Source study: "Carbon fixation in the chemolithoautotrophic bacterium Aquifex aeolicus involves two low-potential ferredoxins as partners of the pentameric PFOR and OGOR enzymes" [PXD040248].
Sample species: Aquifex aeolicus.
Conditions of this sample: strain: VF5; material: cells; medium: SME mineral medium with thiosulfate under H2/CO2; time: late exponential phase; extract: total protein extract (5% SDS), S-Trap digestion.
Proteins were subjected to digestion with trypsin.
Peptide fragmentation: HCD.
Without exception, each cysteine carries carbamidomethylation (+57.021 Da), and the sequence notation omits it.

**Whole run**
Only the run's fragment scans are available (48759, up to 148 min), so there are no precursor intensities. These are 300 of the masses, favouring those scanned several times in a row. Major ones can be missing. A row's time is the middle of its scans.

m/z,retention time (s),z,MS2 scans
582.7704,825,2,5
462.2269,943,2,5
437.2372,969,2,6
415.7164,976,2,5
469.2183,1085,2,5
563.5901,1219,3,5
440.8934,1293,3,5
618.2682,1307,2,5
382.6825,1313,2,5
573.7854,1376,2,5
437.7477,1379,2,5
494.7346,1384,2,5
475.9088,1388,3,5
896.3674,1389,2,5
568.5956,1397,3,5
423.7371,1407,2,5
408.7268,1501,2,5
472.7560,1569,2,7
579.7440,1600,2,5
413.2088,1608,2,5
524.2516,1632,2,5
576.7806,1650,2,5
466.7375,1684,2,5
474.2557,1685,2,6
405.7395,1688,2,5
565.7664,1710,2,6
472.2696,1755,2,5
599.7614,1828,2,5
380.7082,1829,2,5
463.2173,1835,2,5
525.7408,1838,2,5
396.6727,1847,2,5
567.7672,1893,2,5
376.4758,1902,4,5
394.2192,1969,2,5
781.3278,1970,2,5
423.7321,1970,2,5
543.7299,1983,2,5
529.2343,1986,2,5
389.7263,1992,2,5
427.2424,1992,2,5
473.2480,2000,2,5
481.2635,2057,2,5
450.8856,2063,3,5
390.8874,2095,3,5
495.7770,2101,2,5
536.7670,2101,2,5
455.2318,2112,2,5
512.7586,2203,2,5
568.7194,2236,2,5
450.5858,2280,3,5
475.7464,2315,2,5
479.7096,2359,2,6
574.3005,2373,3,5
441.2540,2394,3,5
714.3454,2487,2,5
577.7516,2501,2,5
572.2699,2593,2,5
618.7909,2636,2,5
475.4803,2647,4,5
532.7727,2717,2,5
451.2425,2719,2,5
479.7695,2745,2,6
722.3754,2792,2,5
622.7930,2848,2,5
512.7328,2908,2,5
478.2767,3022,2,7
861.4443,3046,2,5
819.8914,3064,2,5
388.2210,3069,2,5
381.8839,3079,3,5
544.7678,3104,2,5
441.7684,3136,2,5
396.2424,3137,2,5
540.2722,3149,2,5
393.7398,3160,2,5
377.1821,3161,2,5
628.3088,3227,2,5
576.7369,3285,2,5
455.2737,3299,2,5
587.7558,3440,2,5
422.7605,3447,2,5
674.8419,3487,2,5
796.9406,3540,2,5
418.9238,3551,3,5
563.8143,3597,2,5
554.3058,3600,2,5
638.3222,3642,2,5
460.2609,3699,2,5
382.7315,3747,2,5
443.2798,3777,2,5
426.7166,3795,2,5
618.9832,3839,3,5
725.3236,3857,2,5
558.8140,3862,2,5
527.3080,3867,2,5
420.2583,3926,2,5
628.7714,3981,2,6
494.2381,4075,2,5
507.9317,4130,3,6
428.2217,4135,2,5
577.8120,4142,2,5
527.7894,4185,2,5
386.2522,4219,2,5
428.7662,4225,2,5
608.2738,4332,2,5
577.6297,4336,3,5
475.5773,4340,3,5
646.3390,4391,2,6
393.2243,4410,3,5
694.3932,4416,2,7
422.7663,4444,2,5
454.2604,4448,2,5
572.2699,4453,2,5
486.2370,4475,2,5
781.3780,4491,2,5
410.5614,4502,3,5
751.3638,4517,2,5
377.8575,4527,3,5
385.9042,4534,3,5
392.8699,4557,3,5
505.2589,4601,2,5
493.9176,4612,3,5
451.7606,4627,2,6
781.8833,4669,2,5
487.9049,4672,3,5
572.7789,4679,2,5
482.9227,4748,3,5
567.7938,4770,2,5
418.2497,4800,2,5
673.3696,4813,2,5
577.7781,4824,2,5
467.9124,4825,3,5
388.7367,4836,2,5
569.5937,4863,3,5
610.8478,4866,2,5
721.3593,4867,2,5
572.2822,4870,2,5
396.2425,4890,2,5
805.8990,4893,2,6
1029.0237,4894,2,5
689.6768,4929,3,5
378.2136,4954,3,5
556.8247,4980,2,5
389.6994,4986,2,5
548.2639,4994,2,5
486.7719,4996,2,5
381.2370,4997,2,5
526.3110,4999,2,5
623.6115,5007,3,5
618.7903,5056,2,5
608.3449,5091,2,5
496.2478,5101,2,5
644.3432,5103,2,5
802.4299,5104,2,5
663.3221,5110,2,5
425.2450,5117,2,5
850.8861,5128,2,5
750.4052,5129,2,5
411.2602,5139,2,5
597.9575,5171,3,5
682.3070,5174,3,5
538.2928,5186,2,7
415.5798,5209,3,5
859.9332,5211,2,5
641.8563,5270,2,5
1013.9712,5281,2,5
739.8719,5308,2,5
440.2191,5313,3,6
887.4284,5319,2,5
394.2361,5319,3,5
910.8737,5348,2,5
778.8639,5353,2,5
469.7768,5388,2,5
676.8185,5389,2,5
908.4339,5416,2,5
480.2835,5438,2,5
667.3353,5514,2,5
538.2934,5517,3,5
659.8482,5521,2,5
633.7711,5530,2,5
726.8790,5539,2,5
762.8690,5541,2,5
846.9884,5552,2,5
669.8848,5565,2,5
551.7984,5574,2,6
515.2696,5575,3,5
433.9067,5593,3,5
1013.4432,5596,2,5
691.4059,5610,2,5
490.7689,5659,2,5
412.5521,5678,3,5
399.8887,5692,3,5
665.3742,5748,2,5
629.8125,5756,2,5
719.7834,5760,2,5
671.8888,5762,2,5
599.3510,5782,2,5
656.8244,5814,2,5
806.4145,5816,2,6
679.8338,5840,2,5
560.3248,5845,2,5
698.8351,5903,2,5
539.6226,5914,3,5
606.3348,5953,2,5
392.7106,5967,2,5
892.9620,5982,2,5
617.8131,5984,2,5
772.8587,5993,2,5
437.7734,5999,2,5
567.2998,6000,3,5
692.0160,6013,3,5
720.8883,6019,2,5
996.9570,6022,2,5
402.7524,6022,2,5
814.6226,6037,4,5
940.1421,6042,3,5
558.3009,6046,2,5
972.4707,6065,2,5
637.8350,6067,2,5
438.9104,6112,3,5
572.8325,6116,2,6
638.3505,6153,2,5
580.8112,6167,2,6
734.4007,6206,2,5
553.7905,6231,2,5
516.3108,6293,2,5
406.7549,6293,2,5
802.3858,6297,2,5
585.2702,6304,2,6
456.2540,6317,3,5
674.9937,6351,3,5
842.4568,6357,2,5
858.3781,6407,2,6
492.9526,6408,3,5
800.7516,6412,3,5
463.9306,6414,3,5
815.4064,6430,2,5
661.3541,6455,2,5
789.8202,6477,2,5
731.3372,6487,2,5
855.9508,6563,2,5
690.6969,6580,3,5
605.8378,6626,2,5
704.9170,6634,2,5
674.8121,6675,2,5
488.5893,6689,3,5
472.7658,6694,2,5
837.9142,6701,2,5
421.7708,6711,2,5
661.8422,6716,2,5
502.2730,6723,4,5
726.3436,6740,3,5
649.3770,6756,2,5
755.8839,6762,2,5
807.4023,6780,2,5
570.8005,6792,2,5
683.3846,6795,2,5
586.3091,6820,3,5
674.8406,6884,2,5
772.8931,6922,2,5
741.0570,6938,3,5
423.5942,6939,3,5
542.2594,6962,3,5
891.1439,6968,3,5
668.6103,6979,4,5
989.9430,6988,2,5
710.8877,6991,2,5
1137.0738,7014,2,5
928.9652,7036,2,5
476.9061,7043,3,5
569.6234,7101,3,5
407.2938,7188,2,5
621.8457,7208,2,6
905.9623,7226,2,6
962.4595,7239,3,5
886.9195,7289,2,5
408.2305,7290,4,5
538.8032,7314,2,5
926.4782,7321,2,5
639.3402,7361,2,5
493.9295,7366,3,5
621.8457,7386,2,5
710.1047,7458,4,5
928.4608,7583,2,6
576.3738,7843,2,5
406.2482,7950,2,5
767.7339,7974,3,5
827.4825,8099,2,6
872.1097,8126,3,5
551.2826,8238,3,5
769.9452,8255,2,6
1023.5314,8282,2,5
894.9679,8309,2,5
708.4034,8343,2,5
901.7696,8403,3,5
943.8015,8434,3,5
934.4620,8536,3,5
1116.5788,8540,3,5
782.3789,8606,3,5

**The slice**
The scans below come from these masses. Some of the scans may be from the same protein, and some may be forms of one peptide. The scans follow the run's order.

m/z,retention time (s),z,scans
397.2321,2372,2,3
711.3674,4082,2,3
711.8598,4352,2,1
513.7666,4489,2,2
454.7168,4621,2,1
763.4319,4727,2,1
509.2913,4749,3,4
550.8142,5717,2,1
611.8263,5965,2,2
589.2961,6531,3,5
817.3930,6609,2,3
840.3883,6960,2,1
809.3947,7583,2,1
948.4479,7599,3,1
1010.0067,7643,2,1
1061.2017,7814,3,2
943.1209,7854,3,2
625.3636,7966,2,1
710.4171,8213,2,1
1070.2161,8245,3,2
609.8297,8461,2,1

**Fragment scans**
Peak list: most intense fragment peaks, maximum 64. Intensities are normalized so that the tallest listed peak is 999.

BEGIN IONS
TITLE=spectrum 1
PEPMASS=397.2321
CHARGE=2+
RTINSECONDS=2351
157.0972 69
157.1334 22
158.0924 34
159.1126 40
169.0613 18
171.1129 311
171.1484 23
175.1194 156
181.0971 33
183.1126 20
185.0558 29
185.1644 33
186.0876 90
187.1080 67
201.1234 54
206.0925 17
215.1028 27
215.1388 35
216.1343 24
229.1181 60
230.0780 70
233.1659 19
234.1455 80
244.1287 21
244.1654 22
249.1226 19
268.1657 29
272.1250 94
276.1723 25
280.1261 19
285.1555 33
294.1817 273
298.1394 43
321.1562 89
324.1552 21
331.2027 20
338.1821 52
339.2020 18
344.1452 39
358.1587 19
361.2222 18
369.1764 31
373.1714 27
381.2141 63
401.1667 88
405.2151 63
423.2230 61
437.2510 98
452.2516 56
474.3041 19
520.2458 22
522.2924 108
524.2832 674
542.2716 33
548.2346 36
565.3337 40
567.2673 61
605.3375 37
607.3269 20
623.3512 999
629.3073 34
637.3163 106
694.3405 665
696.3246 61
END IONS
Proposed sequence: AVVSVYR - very strong
Fragment annotation:
mz,ion
158.0924,y1-NH3
159.1126,int VS-CO
171.1129,b2
175.1194,y1
187.1080,int VS
321.1562,y2-NH3
338.1821,y2
339.2020,b4-H2O
437.2510,y3
524.2832,y4
605.3375,y5-H2O
623.3512,y5
Likely also present: VGDVEFK [z=2] - b2 157.0972, b3 272.1250, y2 294.1817, y3 423.2230, y4 522.2924, y5 637.3163, y6 694.3405

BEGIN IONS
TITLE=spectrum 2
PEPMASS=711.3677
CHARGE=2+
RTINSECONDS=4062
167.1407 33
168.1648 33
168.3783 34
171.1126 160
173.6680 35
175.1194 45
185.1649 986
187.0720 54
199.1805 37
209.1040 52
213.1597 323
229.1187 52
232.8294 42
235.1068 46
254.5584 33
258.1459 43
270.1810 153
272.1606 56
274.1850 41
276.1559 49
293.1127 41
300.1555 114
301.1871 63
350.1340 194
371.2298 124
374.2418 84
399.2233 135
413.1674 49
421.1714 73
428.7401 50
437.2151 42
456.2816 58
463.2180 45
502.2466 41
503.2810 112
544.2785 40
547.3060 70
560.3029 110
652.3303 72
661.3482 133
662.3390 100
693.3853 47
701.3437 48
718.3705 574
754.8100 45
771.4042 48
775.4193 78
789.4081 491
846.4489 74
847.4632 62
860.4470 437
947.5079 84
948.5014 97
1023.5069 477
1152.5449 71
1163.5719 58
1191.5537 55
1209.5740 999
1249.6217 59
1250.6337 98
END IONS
Proposed sequence: VIGEYAAGTGENLK - very strong
Fragment annotation:
mz,ion
171.1126,int IG
185.1649,a2
187.0720,int GE
213.1597,b2
235.1068,int YA
270.1810,b3
293.1127,int EY
300.1555,int IGE
350.1340,int GEY
371.2298,a4
374.2418,y3
399.2233,b4
421.1714,int GEYA
463.2180,int IGEY
503.2810,y4
544.2785,b5-H2O
560.3029,y5
661.3482,y6
701.3437,y7-NH3
718.3705,y7
771.4042,y8-H2O
789.4081,y8
860.4470,y9
1023.5069,y10
1152.5449,y11
1191.5537,y12-H2O
1209.5740,y12

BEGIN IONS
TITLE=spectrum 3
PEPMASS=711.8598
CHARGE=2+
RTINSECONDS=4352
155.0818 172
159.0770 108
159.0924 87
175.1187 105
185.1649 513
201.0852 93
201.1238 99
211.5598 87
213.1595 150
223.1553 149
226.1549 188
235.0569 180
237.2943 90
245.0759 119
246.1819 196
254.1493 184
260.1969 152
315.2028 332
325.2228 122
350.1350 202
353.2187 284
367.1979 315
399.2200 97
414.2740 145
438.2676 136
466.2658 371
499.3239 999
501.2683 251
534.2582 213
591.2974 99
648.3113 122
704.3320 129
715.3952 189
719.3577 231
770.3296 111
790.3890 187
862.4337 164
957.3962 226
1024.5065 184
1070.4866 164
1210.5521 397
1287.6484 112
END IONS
Relative to scan 2, this peptide measures about 0.98 Da heavier. The peaks in common include scan 2's b2 and b4. Moved by the same mass: that scan's y7 to 719.3577, y8 to 790.3890, y10 to 1024.5065, y12 to 1210.5521.
Proposed sequence: VIGEYAAGTGEN[Deamidated]LK - moderate
Fragment annotation:
mz,ion
185.1649,a2
213.1595,b2
260.1969,y2
350.1350,int GEY
399.2200,b4
719.3577,y7
790.3890,y8
862.4337,b9
1024.5065,y10
1210.5521,y12

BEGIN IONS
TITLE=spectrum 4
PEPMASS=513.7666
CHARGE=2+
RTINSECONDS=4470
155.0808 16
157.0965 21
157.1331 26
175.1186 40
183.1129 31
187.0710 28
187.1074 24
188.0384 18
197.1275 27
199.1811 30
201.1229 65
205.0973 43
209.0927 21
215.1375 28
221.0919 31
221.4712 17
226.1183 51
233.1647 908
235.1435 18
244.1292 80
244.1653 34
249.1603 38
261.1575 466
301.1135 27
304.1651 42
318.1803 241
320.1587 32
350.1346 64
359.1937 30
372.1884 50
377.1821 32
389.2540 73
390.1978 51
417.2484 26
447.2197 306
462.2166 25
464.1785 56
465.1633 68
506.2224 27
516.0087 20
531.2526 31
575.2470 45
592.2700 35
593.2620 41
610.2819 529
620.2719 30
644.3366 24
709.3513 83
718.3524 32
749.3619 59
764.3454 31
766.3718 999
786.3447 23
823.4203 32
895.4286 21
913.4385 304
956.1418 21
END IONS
Proposed sequence: LFGVYGENK - very strong
Fragment annotation:
mz,ion
157.0965,int GV
187.0710,int GE
205.0973,int FG
221.0919,int YG
233.1647,a2
244.1292,y2-NH3
261.1575,b2
301.1135,int GEN
304.1651,int FGV
318.1803,b3
320.1587,int GVY
350.1346,int YGE
372.1884,y3-H2O
377.1821,int GVYG
389.2540,a4
390.1978,y3
417.2484,b4
447.2197,y4
464.1785,int YGEN
592.2700,y5-H2O
610.2819,y5
709.3513,y6
766.3718,b7
895.4286,y8-H2O
913.4385,y8

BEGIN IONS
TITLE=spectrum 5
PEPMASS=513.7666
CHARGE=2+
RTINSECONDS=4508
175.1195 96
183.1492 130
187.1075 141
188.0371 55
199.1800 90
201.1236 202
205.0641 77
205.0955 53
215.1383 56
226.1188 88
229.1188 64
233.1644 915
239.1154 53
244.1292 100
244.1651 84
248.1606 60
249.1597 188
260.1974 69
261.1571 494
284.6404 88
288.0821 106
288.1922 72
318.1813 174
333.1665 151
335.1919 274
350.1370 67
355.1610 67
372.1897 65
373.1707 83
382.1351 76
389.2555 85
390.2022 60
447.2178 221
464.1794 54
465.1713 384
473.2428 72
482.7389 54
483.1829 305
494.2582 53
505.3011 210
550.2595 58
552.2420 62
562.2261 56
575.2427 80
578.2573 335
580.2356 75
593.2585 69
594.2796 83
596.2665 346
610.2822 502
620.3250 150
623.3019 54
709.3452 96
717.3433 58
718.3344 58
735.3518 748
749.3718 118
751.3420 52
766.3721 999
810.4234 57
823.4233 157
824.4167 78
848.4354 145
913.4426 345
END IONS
Same precursor as scan 4. Shared peaks include scan 4's b2, b3, b7, y3, y4, y5, y6 and y8.
Proposed sequence: LFGVYGENK - very strong
Fragment annotation:
mz,ion
233.1644,a2
244.1292,y2-NH3
261.1571,b2
318.1813,b3
372.1897,y3-H2O
373.1707,y3-NH3
390.2022,y3
447.2178,y4
464.1794,int YGEN
593.2585,y5-NH3
610.2822,y5
709.3452,y6
766.3721,b7
913.4426,y8

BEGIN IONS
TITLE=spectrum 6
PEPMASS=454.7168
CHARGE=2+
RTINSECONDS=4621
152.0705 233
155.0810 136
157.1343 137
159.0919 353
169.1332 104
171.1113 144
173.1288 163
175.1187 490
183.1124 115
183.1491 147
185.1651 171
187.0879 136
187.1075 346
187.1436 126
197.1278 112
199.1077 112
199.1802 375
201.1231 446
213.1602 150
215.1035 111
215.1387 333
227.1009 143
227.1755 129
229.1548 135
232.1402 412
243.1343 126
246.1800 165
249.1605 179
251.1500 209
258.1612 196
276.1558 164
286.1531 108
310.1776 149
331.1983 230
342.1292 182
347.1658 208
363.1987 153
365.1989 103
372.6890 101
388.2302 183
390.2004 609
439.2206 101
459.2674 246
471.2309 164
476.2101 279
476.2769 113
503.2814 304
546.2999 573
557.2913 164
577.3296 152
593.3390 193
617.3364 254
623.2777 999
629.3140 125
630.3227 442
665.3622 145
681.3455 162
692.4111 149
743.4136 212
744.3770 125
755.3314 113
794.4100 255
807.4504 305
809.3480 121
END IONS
Proposed sequence: VWFEN[Deamidated]GR - very strong
Fragment annotation:
mz,ion
159.0919,Imm-W
175.1187,y1
232.1402,y2
258.1612,a2
286.1531,b2
347.1658,y3
476.2101,y4
623.2777,y5
809.3480,y6

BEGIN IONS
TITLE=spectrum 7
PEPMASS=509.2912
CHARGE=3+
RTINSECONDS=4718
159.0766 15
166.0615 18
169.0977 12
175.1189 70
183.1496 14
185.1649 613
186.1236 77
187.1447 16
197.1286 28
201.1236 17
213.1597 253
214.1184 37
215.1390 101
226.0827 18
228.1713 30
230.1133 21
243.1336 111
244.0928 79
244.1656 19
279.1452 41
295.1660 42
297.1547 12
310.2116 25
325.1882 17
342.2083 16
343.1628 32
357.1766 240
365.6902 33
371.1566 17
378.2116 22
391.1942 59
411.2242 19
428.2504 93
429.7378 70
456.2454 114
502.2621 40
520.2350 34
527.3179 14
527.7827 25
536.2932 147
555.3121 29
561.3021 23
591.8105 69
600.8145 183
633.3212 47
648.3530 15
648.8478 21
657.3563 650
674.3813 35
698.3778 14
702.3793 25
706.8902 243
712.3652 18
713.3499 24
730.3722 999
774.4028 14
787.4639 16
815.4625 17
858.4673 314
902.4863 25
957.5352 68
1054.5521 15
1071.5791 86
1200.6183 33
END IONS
Proposed sequence: IVLENVKPLESER - very strong
Fragment annotation:
mz,ion
175.1189,y1
185.1649,a2
186.1236,int NV-CO
213.1597,b2
214.1184,int NV
215.1390,int LE-CO
226.0827,int EN-H2O
228.1713,int VK
243.1336,int LE
244.0928,int EN
343.1628,int ENV
357.1766,y6-NH3^2+
365.6902,y6^2+
391.1942,y3
429.7378,y7^2+
456.2454,int VLEN
520.2350,y4
527.7827,y9-NH3^2+
536.2932,y9^2+
591.8105,y10-H2O^2+
600.8145,y10^2+
633.3212,y5
648.3530,y11-H2O^2+
648.8478,y11-NH3^2+
657.3563,y11^2+
698.3778,y12-NH3^2+
706.8902,y12^2+
712.3652,y6-H2O
713.3499,y6-NH3
730.3722,y6
858.4673,y7
957.5352,y8
1054.5521,y9-NH3
1071.5791,y9
1200.6183,y10

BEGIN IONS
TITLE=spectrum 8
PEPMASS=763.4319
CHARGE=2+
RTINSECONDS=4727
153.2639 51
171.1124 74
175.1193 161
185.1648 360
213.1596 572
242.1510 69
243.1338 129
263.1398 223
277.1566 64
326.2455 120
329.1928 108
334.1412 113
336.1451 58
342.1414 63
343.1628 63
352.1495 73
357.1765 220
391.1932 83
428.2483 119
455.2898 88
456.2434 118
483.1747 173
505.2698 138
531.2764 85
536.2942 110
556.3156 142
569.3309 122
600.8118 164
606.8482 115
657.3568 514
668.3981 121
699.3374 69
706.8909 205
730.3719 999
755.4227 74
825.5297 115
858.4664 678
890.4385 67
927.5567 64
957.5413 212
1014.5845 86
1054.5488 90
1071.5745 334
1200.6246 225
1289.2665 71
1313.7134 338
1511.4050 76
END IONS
Same neutral mass as scan 7, at another charge and at about the same time. Recurring here: that scan's y7, y8, y9, y9^2+, y10, y10^2+, y11^2+ and y12^2+.
Proposed sequence: IVLENVKPLESER - very strong
Fragment annotation:
mz,ion
175.1193,y1
185.1648,a2
213.1596,b2
243.1338,int LE
326.2455,b3
343.1628,int ENV
357.1765,y6-NH3^2+
391.1932,y3
455.2898,b4
456.2434,int VLEN
536.2942,y9^2+
569.3309,b5
600.8118,y10^2+
657.3568,y11^2+
668.3981,b6
706.8909,y12^2+
730.3719,y6
858.4664,y7
957.5413,y8
1054.5488,y9-NH3
1071.5745,y9
1200.6246,y10
1313.7134,y11

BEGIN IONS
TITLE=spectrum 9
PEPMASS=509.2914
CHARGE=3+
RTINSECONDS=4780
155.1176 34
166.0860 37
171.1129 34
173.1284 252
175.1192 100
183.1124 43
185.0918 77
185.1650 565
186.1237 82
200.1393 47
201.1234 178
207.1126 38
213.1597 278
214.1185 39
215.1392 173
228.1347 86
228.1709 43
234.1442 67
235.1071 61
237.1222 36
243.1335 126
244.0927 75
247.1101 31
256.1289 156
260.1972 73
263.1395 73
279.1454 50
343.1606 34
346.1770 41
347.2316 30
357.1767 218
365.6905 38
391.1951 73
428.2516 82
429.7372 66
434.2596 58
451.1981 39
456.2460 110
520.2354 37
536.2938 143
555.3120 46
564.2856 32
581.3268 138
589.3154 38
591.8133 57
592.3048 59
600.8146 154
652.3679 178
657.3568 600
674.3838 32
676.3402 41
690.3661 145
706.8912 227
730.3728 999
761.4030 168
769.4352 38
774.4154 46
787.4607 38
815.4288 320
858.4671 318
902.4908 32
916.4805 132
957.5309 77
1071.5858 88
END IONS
The same precursor as scan 7. Recurring here: that scan's y7, y7^2+, y8, y9, y9^2+, y10^2+, y11^2+ and y12^2+.
Proposed sequence: IVLENVKPLESER - very strong
Fragment annotation:
mz,ion
175.1192,y1
185.1650,a2
186.1237,int NV-CO
213.1597,b2
214.1185,int NV
215.1392,int LE-CO
228.1709,int VK
243.1335,int LE
244.0927,int EN
343.1606,int ENV
357.1767,y6-NH3^2+
365.6905,y6^2+
391.1951,y3
429.7372,y7^2+
456.2460,int VLEN
520.2354,y4
536.2938,y9^2+
591.8133,y10-H2O^2+
592.3048,y10-NH3^2+
600.8146,y10^2+
657.3568,y11^2+
706.8912,y12^2+
730.3728,y6
858.4671,y7
957.5309,y8
1071.5858,y9
Likely also present: VTYAFSISK [z=2] - b2 201.1234, y2 234.1442, y3 347.2316, y4 434.2596, y5 581.3268, y6 652.3679, y7 815.4288, y8 916.4805

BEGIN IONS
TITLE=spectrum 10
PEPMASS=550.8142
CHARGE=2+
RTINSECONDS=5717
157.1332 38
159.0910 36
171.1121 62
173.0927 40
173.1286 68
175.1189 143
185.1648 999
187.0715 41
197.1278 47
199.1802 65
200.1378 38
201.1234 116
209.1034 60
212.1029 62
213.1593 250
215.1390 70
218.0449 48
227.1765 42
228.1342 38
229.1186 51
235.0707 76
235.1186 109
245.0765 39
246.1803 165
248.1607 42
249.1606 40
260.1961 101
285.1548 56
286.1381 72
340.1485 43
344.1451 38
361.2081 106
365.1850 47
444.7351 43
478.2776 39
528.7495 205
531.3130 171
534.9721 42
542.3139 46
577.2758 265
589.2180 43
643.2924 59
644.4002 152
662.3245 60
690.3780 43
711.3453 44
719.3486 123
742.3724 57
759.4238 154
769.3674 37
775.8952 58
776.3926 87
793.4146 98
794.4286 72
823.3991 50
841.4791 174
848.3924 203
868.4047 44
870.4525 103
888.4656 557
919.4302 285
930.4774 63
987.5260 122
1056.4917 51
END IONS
Proposed sequence: LVEDLGIDVK - very strong
Fragment annotation:
mz,ion
171.1121,int LG
185.1648,a2
201.1234,int VE-CO
213.1593,b2
229.1186,int VE
245.0765,int ED
246.1803,y2
286.1381,int DLG
344.1451,int VED
361.2081,y3
444.7351,y8^2+
531.3130,y5
644.4002,y6
759.4238,y7
870.4525,y8-H2O
888.4656,y8
987.5260,y9

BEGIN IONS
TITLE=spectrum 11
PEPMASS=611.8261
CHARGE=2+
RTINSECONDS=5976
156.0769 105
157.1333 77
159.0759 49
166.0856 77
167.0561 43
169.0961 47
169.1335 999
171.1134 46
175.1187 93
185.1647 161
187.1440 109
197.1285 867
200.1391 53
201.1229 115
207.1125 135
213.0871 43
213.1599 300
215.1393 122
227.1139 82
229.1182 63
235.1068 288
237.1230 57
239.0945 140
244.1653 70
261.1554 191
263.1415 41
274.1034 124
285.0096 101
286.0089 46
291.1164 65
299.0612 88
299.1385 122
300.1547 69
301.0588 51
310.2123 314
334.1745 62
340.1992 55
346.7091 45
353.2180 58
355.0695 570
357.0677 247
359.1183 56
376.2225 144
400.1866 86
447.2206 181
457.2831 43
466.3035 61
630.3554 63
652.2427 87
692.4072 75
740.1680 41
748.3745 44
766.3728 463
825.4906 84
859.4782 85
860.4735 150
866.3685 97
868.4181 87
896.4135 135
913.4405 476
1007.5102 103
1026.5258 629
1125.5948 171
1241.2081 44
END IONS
Against scan 4, the neutral mass is about 196.12 Da heavier. Shared peaks include scan 4's y4 and y8. Shifted by that mass: scan 4's b2 to 457.2831 (b4 here).
Proposed sequence: PVLFGVYGENK - very strong
Fragment annotation:
mz,ion
169.1335,a2
185.1647,int VL-CO
197.1285,b2
213.1599,int VL
261.1554,y2
263.1415,int VY
310.2123,b3
447.2206,y4
457.2831,b4
766.3728,y7
896.4135,y8-NH3
913.4405,y8
1026.5258,y9
1125.5948,y10

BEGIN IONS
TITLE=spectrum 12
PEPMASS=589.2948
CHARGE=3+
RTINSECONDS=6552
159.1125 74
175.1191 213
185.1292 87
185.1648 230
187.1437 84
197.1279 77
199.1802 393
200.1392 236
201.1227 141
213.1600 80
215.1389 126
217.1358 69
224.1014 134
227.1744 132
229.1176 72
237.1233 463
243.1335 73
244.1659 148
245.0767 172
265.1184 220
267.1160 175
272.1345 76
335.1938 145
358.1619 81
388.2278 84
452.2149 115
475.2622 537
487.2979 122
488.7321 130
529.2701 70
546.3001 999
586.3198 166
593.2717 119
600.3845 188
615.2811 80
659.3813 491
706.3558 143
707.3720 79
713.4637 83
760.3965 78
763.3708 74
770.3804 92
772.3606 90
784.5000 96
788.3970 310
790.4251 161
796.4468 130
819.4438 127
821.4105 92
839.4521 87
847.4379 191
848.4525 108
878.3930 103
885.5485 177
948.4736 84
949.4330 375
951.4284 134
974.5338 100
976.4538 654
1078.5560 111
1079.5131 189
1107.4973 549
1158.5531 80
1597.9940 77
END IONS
Proposed sequence: EIRPYEMGMLASVNR - very strong
Fragment annotation:
mz,ion
175.1191,y1
185.1292,int LA
215.1389,a2
243.1335,b2
272.1345,y2-NH3
388.2278,y3
475.2622,y4
488.7321,b8^2+
529.2701,y5-NH3
546.3001,y5
659.3813,y6
760.3965,a6
770.3804,b6-H2O
788.3970,b6
790.4251,y7
847.4379,y8
976.4538,b8
1107.4973,b9

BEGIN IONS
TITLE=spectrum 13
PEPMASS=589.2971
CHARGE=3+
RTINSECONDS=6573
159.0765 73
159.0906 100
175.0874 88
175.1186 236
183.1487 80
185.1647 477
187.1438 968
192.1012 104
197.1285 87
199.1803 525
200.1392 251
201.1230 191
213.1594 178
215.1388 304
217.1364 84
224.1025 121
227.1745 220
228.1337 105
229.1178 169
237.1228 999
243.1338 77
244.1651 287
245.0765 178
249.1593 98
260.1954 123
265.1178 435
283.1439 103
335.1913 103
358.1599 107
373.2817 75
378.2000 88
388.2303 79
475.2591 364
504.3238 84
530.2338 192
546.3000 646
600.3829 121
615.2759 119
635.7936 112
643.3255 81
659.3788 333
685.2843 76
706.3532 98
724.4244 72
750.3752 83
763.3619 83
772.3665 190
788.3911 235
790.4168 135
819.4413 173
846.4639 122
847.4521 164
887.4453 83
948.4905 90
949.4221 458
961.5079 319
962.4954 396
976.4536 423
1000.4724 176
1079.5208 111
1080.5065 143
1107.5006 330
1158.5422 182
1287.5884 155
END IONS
The same precursor as scan 12 and at about the same time. Shared peaks include that scan's b9, y1, y3, y4, y5, y6, y7 and y8.
Proposed sequence: EIRPYEMGMLASVNR - very strong
Fragment annotation:
mz,ion
175.1186,y1
215.1388,a2
243.1338,b2
388.2303,y3
475.2591,y4
546.3000,y5
635.7936,y11^2+
659.3788,y6
788.3911,b6
790.4168,y7
847.4521,y8
976.4536,b8
1107.5006,b9

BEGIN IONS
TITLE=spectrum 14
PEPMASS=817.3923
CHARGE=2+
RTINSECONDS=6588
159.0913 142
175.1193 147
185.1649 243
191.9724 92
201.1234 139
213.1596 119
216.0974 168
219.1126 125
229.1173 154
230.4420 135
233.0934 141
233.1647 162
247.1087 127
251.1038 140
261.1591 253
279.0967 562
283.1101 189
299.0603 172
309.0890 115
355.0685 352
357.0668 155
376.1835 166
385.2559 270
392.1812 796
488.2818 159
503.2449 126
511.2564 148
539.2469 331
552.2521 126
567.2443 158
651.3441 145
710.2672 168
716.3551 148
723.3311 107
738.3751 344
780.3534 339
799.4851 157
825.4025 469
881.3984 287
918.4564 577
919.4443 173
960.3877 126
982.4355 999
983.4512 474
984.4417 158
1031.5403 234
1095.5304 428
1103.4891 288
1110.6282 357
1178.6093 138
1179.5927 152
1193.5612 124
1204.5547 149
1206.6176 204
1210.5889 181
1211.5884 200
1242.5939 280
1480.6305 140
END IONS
Proposed sequence: YDIFITTGGVSM[Oxidation]GEK - very strong
Fragment annotation:
mz,ion
216.0974,int TGG
251.1038,a2
279.0967,b2
376.1835,int DIF
392.1812,b3
503.2449,y5-CH4SO
511.2564,a4
539.2469,b4
567.2443,y5
716.3551,y8-CH4SO
723.3311,y7
780.3534,y8
881.3984,y9
1095.5304,y11
1242.5939,y12

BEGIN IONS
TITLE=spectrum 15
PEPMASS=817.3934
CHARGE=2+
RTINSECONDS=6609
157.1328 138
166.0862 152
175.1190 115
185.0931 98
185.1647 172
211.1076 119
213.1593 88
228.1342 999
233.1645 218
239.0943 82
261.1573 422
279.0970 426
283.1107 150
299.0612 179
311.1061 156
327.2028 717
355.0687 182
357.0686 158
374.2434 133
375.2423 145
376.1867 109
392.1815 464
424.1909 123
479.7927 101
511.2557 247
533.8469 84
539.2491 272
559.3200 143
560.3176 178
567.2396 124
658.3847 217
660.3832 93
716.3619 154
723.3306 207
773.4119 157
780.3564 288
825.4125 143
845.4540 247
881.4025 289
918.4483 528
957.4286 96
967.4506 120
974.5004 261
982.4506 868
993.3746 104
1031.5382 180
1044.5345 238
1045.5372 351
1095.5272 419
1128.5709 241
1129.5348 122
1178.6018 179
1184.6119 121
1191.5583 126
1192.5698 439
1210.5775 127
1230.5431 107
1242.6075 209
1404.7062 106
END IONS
Same precursor as scan 14 and at about the same time. The peaks in common include scan 14's b3, b4, y5, y7, y8, y9, y11 and y12.
Proposed sequence: YDIFITTGGVSM[Oxidation]GEK - very strong
Fragment annotation:
mz,ion
279.0970,b2
374.2434,int IFI
376.1867,int DIF
392.1815,b3
511.2557,a4
539.2491,b4
567.2396,y5
723.3306,y7
780.3564,y8
881.4025,y9
918.4483,y10-CH4SO
982.4506,y10
1031.5382,y11-CH4SO
1095.5272,y11
1178.6018,y12-CH4SO
1242.6075,y12

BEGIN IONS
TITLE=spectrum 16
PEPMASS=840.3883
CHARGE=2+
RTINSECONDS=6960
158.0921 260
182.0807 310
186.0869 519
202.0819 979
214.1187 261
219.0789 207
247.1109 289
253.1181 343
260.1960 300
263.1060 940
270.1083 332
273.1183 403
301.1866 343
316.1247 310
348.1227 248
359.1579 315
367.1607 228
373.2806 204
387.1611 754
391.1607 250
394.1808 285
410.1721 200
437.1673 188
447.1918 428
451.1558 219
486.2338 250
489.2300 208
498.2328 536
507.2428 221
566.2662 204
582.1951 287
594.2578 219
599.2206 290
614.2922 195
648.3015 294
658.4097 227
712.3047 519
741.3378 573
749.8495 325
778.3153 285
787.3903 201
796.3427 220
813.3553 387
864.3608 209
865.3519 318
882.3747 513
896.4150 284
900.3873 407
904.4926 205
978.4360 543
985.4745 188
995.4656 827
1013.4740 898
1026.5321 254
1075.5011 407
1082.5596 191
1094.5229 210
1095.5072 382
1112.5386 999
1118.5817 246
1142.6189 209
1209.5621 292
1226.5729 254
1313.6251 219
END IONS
Proposed sequence: QDSHMLTSLVNSNAY - very strong
Fragment annotation:
mz,ion
158.0921,int NA-CO
182.0807,y1
186.0869,int NA
202.0819,int NS
214.1187,int VN
253.1181,y2
273.1183,int SNA
316.1247,int NSN
367.1607,y3
387.1611,int NSNA
437.1673,y4-NH3
451.1558,b4-NH3
498.2328,b9-H2O^2+
507.2428,b9^2+
582.1951,b5-NH3
599.2206,b5
648.3015,b12-H2O^2+
712.3047,b6
741.3378,b14-NH3^2+
749.8495,b14^2+
813.3553,b7
882.3747,b8-H2O
900.3873,b8
985.4745,a9
995.4656,b9-H2O
1013.4740,b9
1094.5229,b10-H2O
1095.5072,b10-NH3
1112.5386,b10
1209.5621,b11-NH3
1226.5729,b11
1313.6251,b12

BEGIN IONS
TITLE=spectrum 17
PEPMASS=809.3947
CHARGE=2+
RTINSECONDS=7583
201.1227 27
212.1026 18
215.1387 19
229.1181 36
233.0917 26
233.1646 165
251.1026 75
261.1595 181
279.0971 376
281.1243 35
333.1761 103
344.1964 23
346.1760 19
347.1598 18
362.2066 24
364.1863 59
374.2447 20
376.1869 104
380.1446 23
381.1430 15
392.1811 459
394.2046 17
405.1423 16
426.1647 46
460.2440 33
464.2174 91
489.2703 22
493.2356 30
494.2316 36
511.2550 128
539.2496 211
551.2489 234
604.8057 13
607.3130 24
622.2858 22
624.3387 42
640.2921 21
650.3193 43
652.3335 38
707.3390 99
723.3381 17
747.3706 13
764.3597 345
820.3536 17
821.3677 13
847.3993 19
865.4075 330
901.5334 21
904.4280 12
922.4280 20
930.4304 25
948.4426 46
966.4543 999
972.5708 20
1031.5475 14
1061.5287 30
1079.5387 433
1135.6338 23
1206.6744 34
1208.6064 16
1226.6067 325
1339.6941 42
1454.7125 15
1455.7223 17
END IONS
Relative to scan 14, the neutral mass is about 16.00 Da lighter. Recurring here: that scan's b2, b3 and b4. Shifted by that mass: scan 14's y5 to 551.2489, y7 to 707.3390, y8 to 764.3597, y9 to 865.4075, y11 to 1079.5387.
Proposed sequence: YDIFITTGGVSMGEK - very strong
Fragment annotation:
mz,ion
201.1227,int DI-CO
215.1387,int IT
229.1181,int DI
233.1646,int IF-CO
251.1026,a2
261.1595,int IF
279.0971,b2
333.1761,y3
344.1964,int FIT-H2O
362.2066,int FIT
364.1863,a3
374.2447,int IFI
376.1869,int DIF
392.1811,b3
405.1423,int SMGE
464.2174,y4
489.2703,int DIFI
511.2550,a4
539.2496,b4
551.2489,y5
604.8057,y12-H2O^2+
624.3387,a5
650.3193,y6
652.3335,b5
707.3390,y7
764.3597,y8
847.3993,y9-H2O
865.4075,y9
948.4426,y10-H2O
966.4543,y10
1061.5287,y11-H2O
1079.5387,y11
1208.6064,y12-H2O
1226.6067,y12
1339.6941,y13
1454.7125,y14
1455.7223,y14 13C
Likely also present: NPSIAYADGGLVILSK [z=2] - b2 212.1026, y9 901.5334, y10 972.5708, y11 1135.6338, y12 1206.6744

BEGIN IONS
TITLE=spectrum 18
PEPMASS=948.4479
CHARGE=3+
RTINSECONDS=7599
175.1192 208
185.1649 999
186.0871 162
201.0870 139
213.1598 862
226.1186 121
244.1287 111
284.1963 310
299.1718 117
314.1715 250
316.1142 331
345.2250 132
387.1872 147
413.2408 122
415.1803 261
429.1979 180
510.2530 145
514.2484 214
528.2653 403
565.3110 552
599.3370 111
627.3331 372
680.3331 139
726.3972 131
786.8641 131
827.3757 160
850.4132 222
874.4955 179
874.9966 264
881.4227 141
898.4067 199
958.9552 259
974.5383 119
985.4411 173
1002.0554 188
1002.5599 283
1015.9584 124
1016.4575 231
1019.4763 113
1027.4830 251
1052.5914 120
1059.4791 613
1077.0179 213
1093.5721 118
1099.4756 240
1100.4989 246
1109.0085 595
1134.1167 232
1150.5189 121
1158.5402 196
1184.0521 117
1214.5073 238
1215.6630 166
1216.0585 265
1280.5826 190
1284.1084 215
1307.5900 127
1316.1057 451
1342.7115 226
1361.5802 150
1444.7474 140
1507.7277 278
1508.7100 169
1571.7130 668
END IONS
Proposed sequence: VLAEDVVSDTDKPLFDNSAM[Oxidation]DGYAVR - very strong
Fragment annotation:
mz,ion
175.1192,y1
185.1649,a2
201.0870,int AE
213.1598,b2
244.1287,int DK
284.1963,b3
314.1715,int LAE
316.1142,int AED
345.2250,y3
413.2408,b4
415.1803,int AEDV
429.1979,int LAED
510.2530,b5-H2O
528.2653,b5
565.3110,y5
599.3370,a6
627.3331,b6
680.3331,y6
726.3972,b7
827.3757,y7
850.4132,y15^2+
898.4067,y8
985.4411,y9
1015.9584,y18^2+
1016.4575,y18^2+ 13C
1027.4830,y19-CH4SO^2+
1059.4791,y19^2+
1077.0179,y20-CH4SO^2+
1099.4756,y10
1100.4989,y20-NH3^2+
1109.0085,y20^2+
1150.5189,y11-CH4SO
1158.5402,y21^2+
1184.0521,y22-CH4SO^2+
1214.5073,y11
1216.0585,y22^2+
1280.5826,y23^2+
1307.5900,y24-NH3^2+
1316.1057,y24^2+
1361.5802,y12
1507.7277,y14-CH4SO
1571.7130,y14

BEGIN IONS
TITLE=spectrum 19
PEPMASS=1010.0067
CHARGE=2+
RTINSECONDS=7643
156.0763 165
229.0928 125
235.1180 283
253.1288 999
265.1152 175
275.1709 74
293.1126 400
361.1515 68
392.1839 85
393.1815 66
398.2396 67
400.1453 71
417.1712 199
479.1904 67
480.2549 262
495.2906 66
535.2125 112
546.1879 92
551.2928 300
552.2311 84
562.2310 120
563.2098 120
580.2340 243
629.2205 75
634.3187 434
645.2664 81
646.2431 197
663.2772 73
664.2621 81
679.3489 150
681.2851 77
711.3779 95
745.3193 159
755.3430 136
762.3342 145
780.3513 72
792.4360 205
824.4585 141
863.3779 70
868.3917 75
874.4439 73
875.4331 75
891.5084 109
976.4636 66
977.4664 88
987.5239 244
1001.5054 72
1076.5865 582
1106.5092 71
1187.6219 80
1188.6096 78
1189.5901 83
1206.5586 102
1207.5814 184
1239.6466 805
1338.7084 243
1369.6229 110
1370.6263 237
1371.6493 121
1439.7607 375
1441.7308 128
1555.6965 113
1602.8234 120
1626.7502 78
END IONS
Proposed sequence: TSNNYTVYGQVLQAGGIPH - strong
Fragment annotation:
mz,ion
156.0763,y1
229.0928,int NN
235.1180,y2-H2O
253.1288,y2
265.1152,int YT
398.2396,int GQVL
400.1453,b4-NH3
417.1712,b4
479.1904,int SNNY
480.2549,y5
551.2928,y6
563.2098,b5-NH3
580.2340,b5
663.2772,b6-H2O
664.2621,b6-NH3
679.3489,y7
681.2851,b6
711.3779,y14-H2O^2+
762.3342,b7-H2O
780.3513,b7
792.4360,y8
891.5084,y9
1076.5865,y11
1239.6466,y12
1338.7084,y13
1439.7607,y14
1602.8234,y15

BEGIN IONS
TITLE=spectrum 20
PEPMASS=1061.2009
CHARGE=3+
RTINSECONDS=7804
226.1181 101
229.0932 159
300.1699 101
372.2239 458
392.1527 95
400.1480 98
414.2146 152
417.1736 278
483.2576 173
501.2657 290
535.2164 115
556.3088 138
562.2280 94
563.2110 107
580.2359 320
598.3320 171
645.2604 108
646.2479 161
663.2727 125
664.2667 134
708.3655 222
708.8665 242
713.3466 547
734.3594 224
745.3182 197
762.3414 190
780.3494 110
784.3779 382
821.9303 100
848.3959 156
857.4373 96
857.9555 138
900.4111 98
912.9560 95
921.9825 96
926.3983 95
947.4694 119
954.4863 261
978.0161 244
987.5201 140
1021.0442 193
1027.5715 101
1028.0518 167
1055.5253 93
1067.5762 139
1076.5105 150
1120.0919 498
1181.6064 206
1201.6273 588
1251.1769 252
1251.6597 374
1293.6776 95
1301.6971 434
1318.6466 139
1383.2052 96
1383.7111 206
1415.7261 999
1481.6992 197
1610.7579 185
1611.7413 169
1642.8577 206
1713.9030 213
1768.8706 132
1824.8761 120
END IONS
Compared with scan 19, the neutral mass is about 1162.58 Da heavier. Shared peaks include scan 19's b4, b5 and b7. Shifted by that mass: that scan's y2 to 1415.7261 (y13 here), y5 to 1642.8577 (y16 here), y6 to 1713.9030 (y17 here).
Proposed sequence: TSNNYTVYGQVLQAGGIPHNLGIAPDEPQK - very strong
Fragment annotation:
mz,ion
226.1181,int PQ
229.0932,int NN
372.2239,y3
400.1480,b4-NH3
417.1736,b4
483.2576,y4-H2O
501.2657,y4
562.2280,b5-H2O
563.2110,b5-NH3
580.2359,b5
663.2727,b6-H2O
664.2667,b6-NH3
708.3655,y13^2+
708.8665,y13^2+ 13C
713.3466,y6
762.3414,b7-H2O
780.3494,b7
784.3779,y7
821.9303,y16^2+
857.4373,y17^2+
912.9560,y18-NH3^2+
926.3983,b8-NH3
954.4863,y9
978.0161,y19^2+
1027.5715,y20^2+
1055.5253,prec-NH3^3+
1067.5762,y10
1120.0919,y22^2+
1181.6064,y11
1201.6273,y23^2+
1251.1769,y24^2+
1301.6971,y25^2+
1383.2052,y26^2+
1383.7111,y26^2+ 13C
1415.7261,y13
1642.8577,y16
1713.9030,y17

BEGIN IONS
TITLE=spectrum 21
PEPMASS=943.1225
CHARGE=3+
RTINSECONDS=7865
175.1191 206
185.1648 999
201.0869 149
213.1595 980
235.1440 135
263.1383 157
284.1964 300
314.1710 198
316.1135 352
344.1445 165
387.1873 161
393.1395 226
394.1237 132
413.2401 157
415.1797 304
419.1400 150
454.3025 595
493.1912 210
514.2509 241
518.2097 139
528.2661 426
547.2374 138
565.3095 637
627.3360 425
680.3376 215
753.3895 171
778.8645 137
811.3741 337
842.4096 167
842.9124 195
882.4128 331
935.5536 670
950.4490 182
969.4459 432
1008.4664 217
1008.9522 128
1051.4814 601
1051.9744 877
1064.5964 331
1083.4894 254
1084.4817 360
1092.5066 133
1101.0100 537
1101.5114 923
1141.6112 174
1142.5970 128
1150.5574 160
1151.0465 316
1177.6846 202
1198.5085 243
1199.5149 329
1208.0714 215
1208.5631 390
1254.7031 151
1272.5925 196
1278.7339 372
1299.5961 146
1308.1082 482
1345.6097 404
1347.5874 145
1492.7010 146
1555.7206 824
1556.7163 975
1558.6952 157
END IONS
Against scan 18, this peptide measures about 15.98 Da lighter. The peaks in common include scan 18's b2, b3, b4, b5, b6, y1, y5 and y6. Shifted by that mass: that scan's y8 to 882.4128, y9 to 969.4459, y10 to 1083.4894, y11 to 1198.5085, y14 to 1555.7206.
Proposed sequence: VLAEDVVSDTDKPLFDNSAMDGYAVR - very strong
Fragment annotation:
mz,ion
175.1191,y1
185.1648,a2
201.0869,int AE
213.1595,b2
284.1964,b3
314.1710,int LAE
316.1135,int AED
344.1445,int EDV
413.2401,b4
415.1797,int AEDV
419.1400,int SDTD
528.2661,b5
565.3095,y5
627.3360,b6
680.3376,y6
811.3741,y7
842.4096,y15^2+
842.9124,y15^2+ 13C
882.4128,y8
950.4490,y17^2+
969.4459,y9
1051.4814,y19^2+
1051.9744,y19^2+ 13C
1083.4894,y10
1092.5066,y20-NH3^2+
1101.0100,y20^2+
1101.5114,y20^2+ 13C
1150.5574,y21^2+
1198.5085,y11
1199.5149,y11 13C
1208.0714,y22^2+
1208.5631,y22^2+ 13C
1272.5925,y23^2+
1299.5961,y24-NH3^2+
1308.1082,y24^2+
1555.7206,y14
1556.7163,y14 13C
Likely also present: VYDDITLEPVDVAPPIK [z=2] - b2 263.1383, y4 454.3025, b4 493.1912, y9 935.5536, y10 1064.5964, y11 1177.6846, y12 1278.7339

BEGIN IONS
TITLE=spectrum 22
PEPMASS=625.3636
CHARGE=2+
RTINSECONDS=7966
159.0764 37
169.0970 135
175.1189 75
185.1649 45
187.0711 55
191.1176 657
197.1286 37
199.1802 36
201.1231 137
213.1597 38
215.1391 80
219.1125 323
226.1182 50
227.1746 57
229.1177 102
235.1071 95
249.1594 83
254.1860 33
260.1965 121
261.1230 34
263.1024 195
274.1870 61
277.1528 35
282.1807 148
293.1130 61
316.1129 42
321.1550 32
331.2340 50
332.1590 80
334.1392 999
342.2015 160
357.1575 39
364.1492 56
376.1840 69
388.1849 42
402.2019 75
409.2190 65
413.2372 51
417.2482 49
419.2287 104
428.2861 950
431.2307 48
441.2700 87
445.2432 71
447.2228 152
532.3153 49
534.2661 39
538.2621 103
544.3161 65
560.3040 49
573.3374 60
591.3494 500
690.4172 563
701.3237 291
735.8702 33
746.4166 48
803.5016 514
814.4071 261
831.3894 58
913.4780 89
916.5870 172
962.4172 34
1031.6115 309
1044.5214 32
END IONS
Proposed sequence: AFDLLVYPAIK - very strong
Fragment annotation:
mz,ion
169.0970,int PA
185.1649,int LV-CO
191.1176,a2
199.1802,int LL-CO
201.1231,int DL-CO
213.1597,int LV
219.1125,b2
227.1746,int LL
229.1177,int DL
235.1071,int FD-CO
260.1965,y2
261.1230,int YP
263.1024,int FD
282.1807,int PAI
331.2340,y3
332.1590,int YPA
334.1392,b3
342.2015,int DLL
376.1840,int FDL
419.2287,a4
428.2861,y4
431.2307,int VYPA
441.2700,int DLLV
445.2432,int YPAI
447.2228,b4
532.3153,a5
560.3040,b5
591.3494,y5
690.4172,y6
803.5016,y7
916.5870,y8
1031.6115,y9

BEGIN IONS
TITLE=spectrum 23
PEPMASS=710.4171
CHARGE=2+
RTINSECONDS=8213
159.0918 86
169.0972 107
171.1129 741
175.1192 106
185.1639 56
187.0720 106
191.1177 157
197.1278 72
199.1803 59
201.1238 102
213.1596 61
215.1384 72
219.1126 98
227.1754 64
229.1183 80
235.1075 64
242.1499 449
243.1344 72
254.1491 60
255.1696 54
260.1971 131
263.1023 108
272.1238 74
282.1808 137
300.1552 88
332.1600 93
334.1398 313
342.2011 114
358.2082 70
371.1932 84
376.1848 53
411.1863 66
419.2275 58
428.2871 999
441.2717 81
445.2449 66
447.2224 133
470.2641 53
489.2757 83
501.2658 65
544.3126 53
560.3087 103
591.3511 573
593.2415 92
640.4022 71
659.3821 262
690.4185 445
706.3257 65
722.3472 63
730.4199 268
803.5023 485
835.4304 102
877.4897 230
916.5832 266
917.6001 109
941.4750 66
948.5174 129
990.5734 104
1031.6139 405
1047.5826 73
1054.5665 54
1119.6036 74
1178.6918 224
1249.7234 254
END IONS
Against scan 22, this peptide measures about 170.11 Da heavier. The peaks in common include that scan's y2, y4, y5, y6, y7, y8 and y9. Shifted by that mass: that scan's b5 to 730.4199 (b7 here).
Proposed sequence: AVAFDLLVYPAIK - very strong
Fragment annotation:
mz,ion
169.0972,int PA
171.1129,b2
185.1639,int LV-CO
191.1177,int AF-CO
199.1803,int LL-CO
201.1238,int DL-CO
213.1596,int LV
219.1126,int AF
227.1754,int LL
229.1183,int DL
235.1075,int FD-CO
242.1499,b3
260.1971,y2
263.1023,int FD
282.1808,int PAI
332.1600,int YPA
334.1398,int AFD
342.2011,int DLL
376.1848,int FDL
428.2871,y4
441.2717,int DLLV
445.2449,int YPAI
447.2224,int AFDL
591.3511,y5
690.4185,y6
730.4199,b7
803.5023,y7
916.5832,y8
1031.6139,y9
1178.6918,y10
1249.7234,y11

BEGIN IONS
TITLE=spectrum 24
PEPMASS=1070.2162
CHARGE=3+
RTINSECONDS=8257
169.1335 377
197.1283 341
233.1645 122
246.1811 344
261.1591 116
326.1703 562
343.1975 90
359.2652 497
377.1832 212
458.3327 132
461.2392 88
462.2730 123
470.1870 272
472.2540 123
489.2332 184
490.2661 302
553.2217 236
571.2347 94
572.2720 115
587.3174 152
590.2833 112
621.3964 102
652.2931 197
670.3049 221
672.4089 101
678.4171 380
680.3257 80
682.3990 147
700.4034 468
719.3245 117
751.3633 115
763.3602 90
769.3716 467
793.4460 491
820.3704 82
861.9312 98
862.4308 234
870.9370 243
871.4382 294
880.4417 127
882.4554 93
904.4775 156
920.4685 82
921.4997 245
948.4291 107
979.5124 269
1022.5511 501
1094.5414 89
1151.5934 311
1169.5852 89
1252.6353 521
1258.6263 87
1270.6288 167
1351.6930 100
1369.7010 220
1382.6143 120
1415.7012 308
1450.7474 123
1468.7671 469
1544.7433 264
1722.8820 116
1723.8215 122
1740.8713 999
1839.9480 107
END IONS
Proposed sequence: IFTGAPIPEGADTVVPVEYTETQDGYVIVK - very strong
Fragment annotation:
mz,ion
169.1335,int VP-CO
197.1283,int VP
233.1645,a2
246.1811,y2
261.1591,b2
326.1703,int PVE
359.2652,y3
377.1832,int FTGA
458.3327,y4
462.2730,a5
470.1870,int PEGAD
472.2540,b5-H2O
489.2332,int PVEY
490.2661,b5
571.2347,int PEGADT
587.3174,b6
590.2833,int PVEYT
621.3964,y5
672.4089,a7
678.4171,y6
700.4034,b7
719.3245,int PVEYTE
793.4460,y7
861.9312,y15-H2O^2+
862.4308,y15-NH3^2+
870.9370,y15^2+
871.4382,y15^2+ 13C
904.4775,y8-NH3
920.4685,y16^2+
921.4997,y8
1022.5511,y9
1151.5934,y10
1169.5852,b12
1252.6353,y11
1270.6288,b13
1351.6930,b14-H2O
1369.7010,b14
1415.7012,y12
1450.7474,b15-H2O
1468.7671,b15
1544.7433,y13
1740.8713,y15
1839.9480,y16

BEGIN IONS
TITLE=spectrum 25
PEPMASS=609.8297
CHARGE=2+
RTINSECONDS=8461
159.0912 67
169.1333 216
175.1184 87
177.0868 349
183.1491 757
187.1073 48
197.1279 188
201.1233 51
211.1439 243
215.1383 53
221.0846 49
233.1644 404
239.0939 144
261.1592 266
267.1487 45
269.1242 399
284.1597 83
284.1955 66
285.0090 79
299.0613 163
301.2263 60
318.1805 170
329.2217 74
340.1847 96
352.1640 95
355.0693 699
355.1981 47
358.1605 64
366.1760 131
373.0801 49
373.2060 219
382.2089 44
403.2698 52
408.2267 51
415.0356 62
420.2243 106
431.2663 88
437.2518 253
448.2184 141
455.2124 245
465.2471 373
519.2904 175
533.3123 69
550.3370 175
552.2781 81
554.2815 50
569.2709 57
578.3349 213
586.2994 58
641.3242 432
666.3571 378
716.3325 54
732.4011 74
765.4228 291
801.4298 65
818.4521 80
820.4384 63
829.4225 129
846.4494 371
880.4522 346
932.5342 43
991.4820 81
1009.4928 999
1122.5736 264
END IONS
Proposed sequence: LFFGLPGNPVSA - very strong
Fragment annotation:
mz,ion
177.0868,y2
233.1644,a2
261.1592,b2
269.1242,int PGN
284.1597,int PVS
318.1805,int FGL
352.1640,int FFG
355.1981,y4-H2O
366.1760,int PGNP
373.2060,y4
382.2089,int LPGN
408.2267,b3
437.2518,a4
465.2471,b4
550.3370,a5
552.2781,int PGNPVS
578.3349,b5
641.3242,y7
732.4011,b7
818.4521,a8
829.4225,b8-NH3
846.4494,b8

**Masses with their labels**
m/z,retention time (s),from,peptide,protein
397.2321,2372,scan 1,AVVSVYR,moeA1
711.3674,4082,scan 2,VIGEYAAGTGENLK,moeA1
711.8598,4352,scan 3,VIGEYAAGTGEN[Deamidated]LK (uncertain),"moeA1, if the peptide is right"
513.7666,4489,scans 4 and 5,LFGVYGENK,moeA1
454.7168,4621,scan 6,VWFEN[Deamidated]GR,moeA1
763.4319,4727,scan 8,IVLENVKPLESER,moeA1
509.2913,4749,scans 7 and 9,IVLENVKPLESER,moeA1
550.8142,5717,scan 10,LVEDLGIDVK,moeA1
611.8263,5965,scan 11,PVLFGVYGENK,moeA1
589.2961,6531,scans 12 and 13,EIRPYEMGMLASVNR,moeA1
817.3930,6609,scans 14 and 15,YDIFITTGGVSM[Oxidation]GEK,moeA1
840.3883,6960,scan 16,QDSHMLTSLVNSNAY,moeA1
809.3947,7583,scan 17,YDIFITTGGVSMGEK,moeA1
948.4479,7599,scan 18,VLAEDVVSDTDKPLFDNSAM[Oxidation]DGYAVR,moeA1
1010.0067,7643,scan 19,TSNNYTVYGQVLQAGGIPH,moeA1
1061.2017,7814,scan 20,TSNNYTVYGQVLQAGGIPHNLGIAPDEPQK,moeA1
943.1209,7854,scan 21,VLAEDVVSDTDKPLFDNSAMDGYAVR,moeA1
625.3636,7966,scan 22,AFDLLVYPAIK,moeA1
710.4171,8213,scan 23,AVAFDLLVYPAIK,moeA1
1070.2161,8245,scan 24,IFTGAPIPEGADTVVPVEYTETQDGYVIVK,moeA1
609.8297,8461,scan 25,LFFGLPGNPVSA,moeA1

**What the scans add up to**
- Scans 1, 2, 4, 5, 6, 7, 8, 9, 10, 11, 12, 13, 14, 15, 16, 17, 18, 19, 20, 21, 22, 23, 24 and 25: 17 peptides of Molybdopterin molybdenumtransferase (moeA1, O66448). These scans cover residues 13-25, 35-60, 73-86, 95-124, 152-173, 201-230, 241-255, 261-270, 281-316, 352-358 and 367-381 of its 402 residues. Scan 3 may belong here too.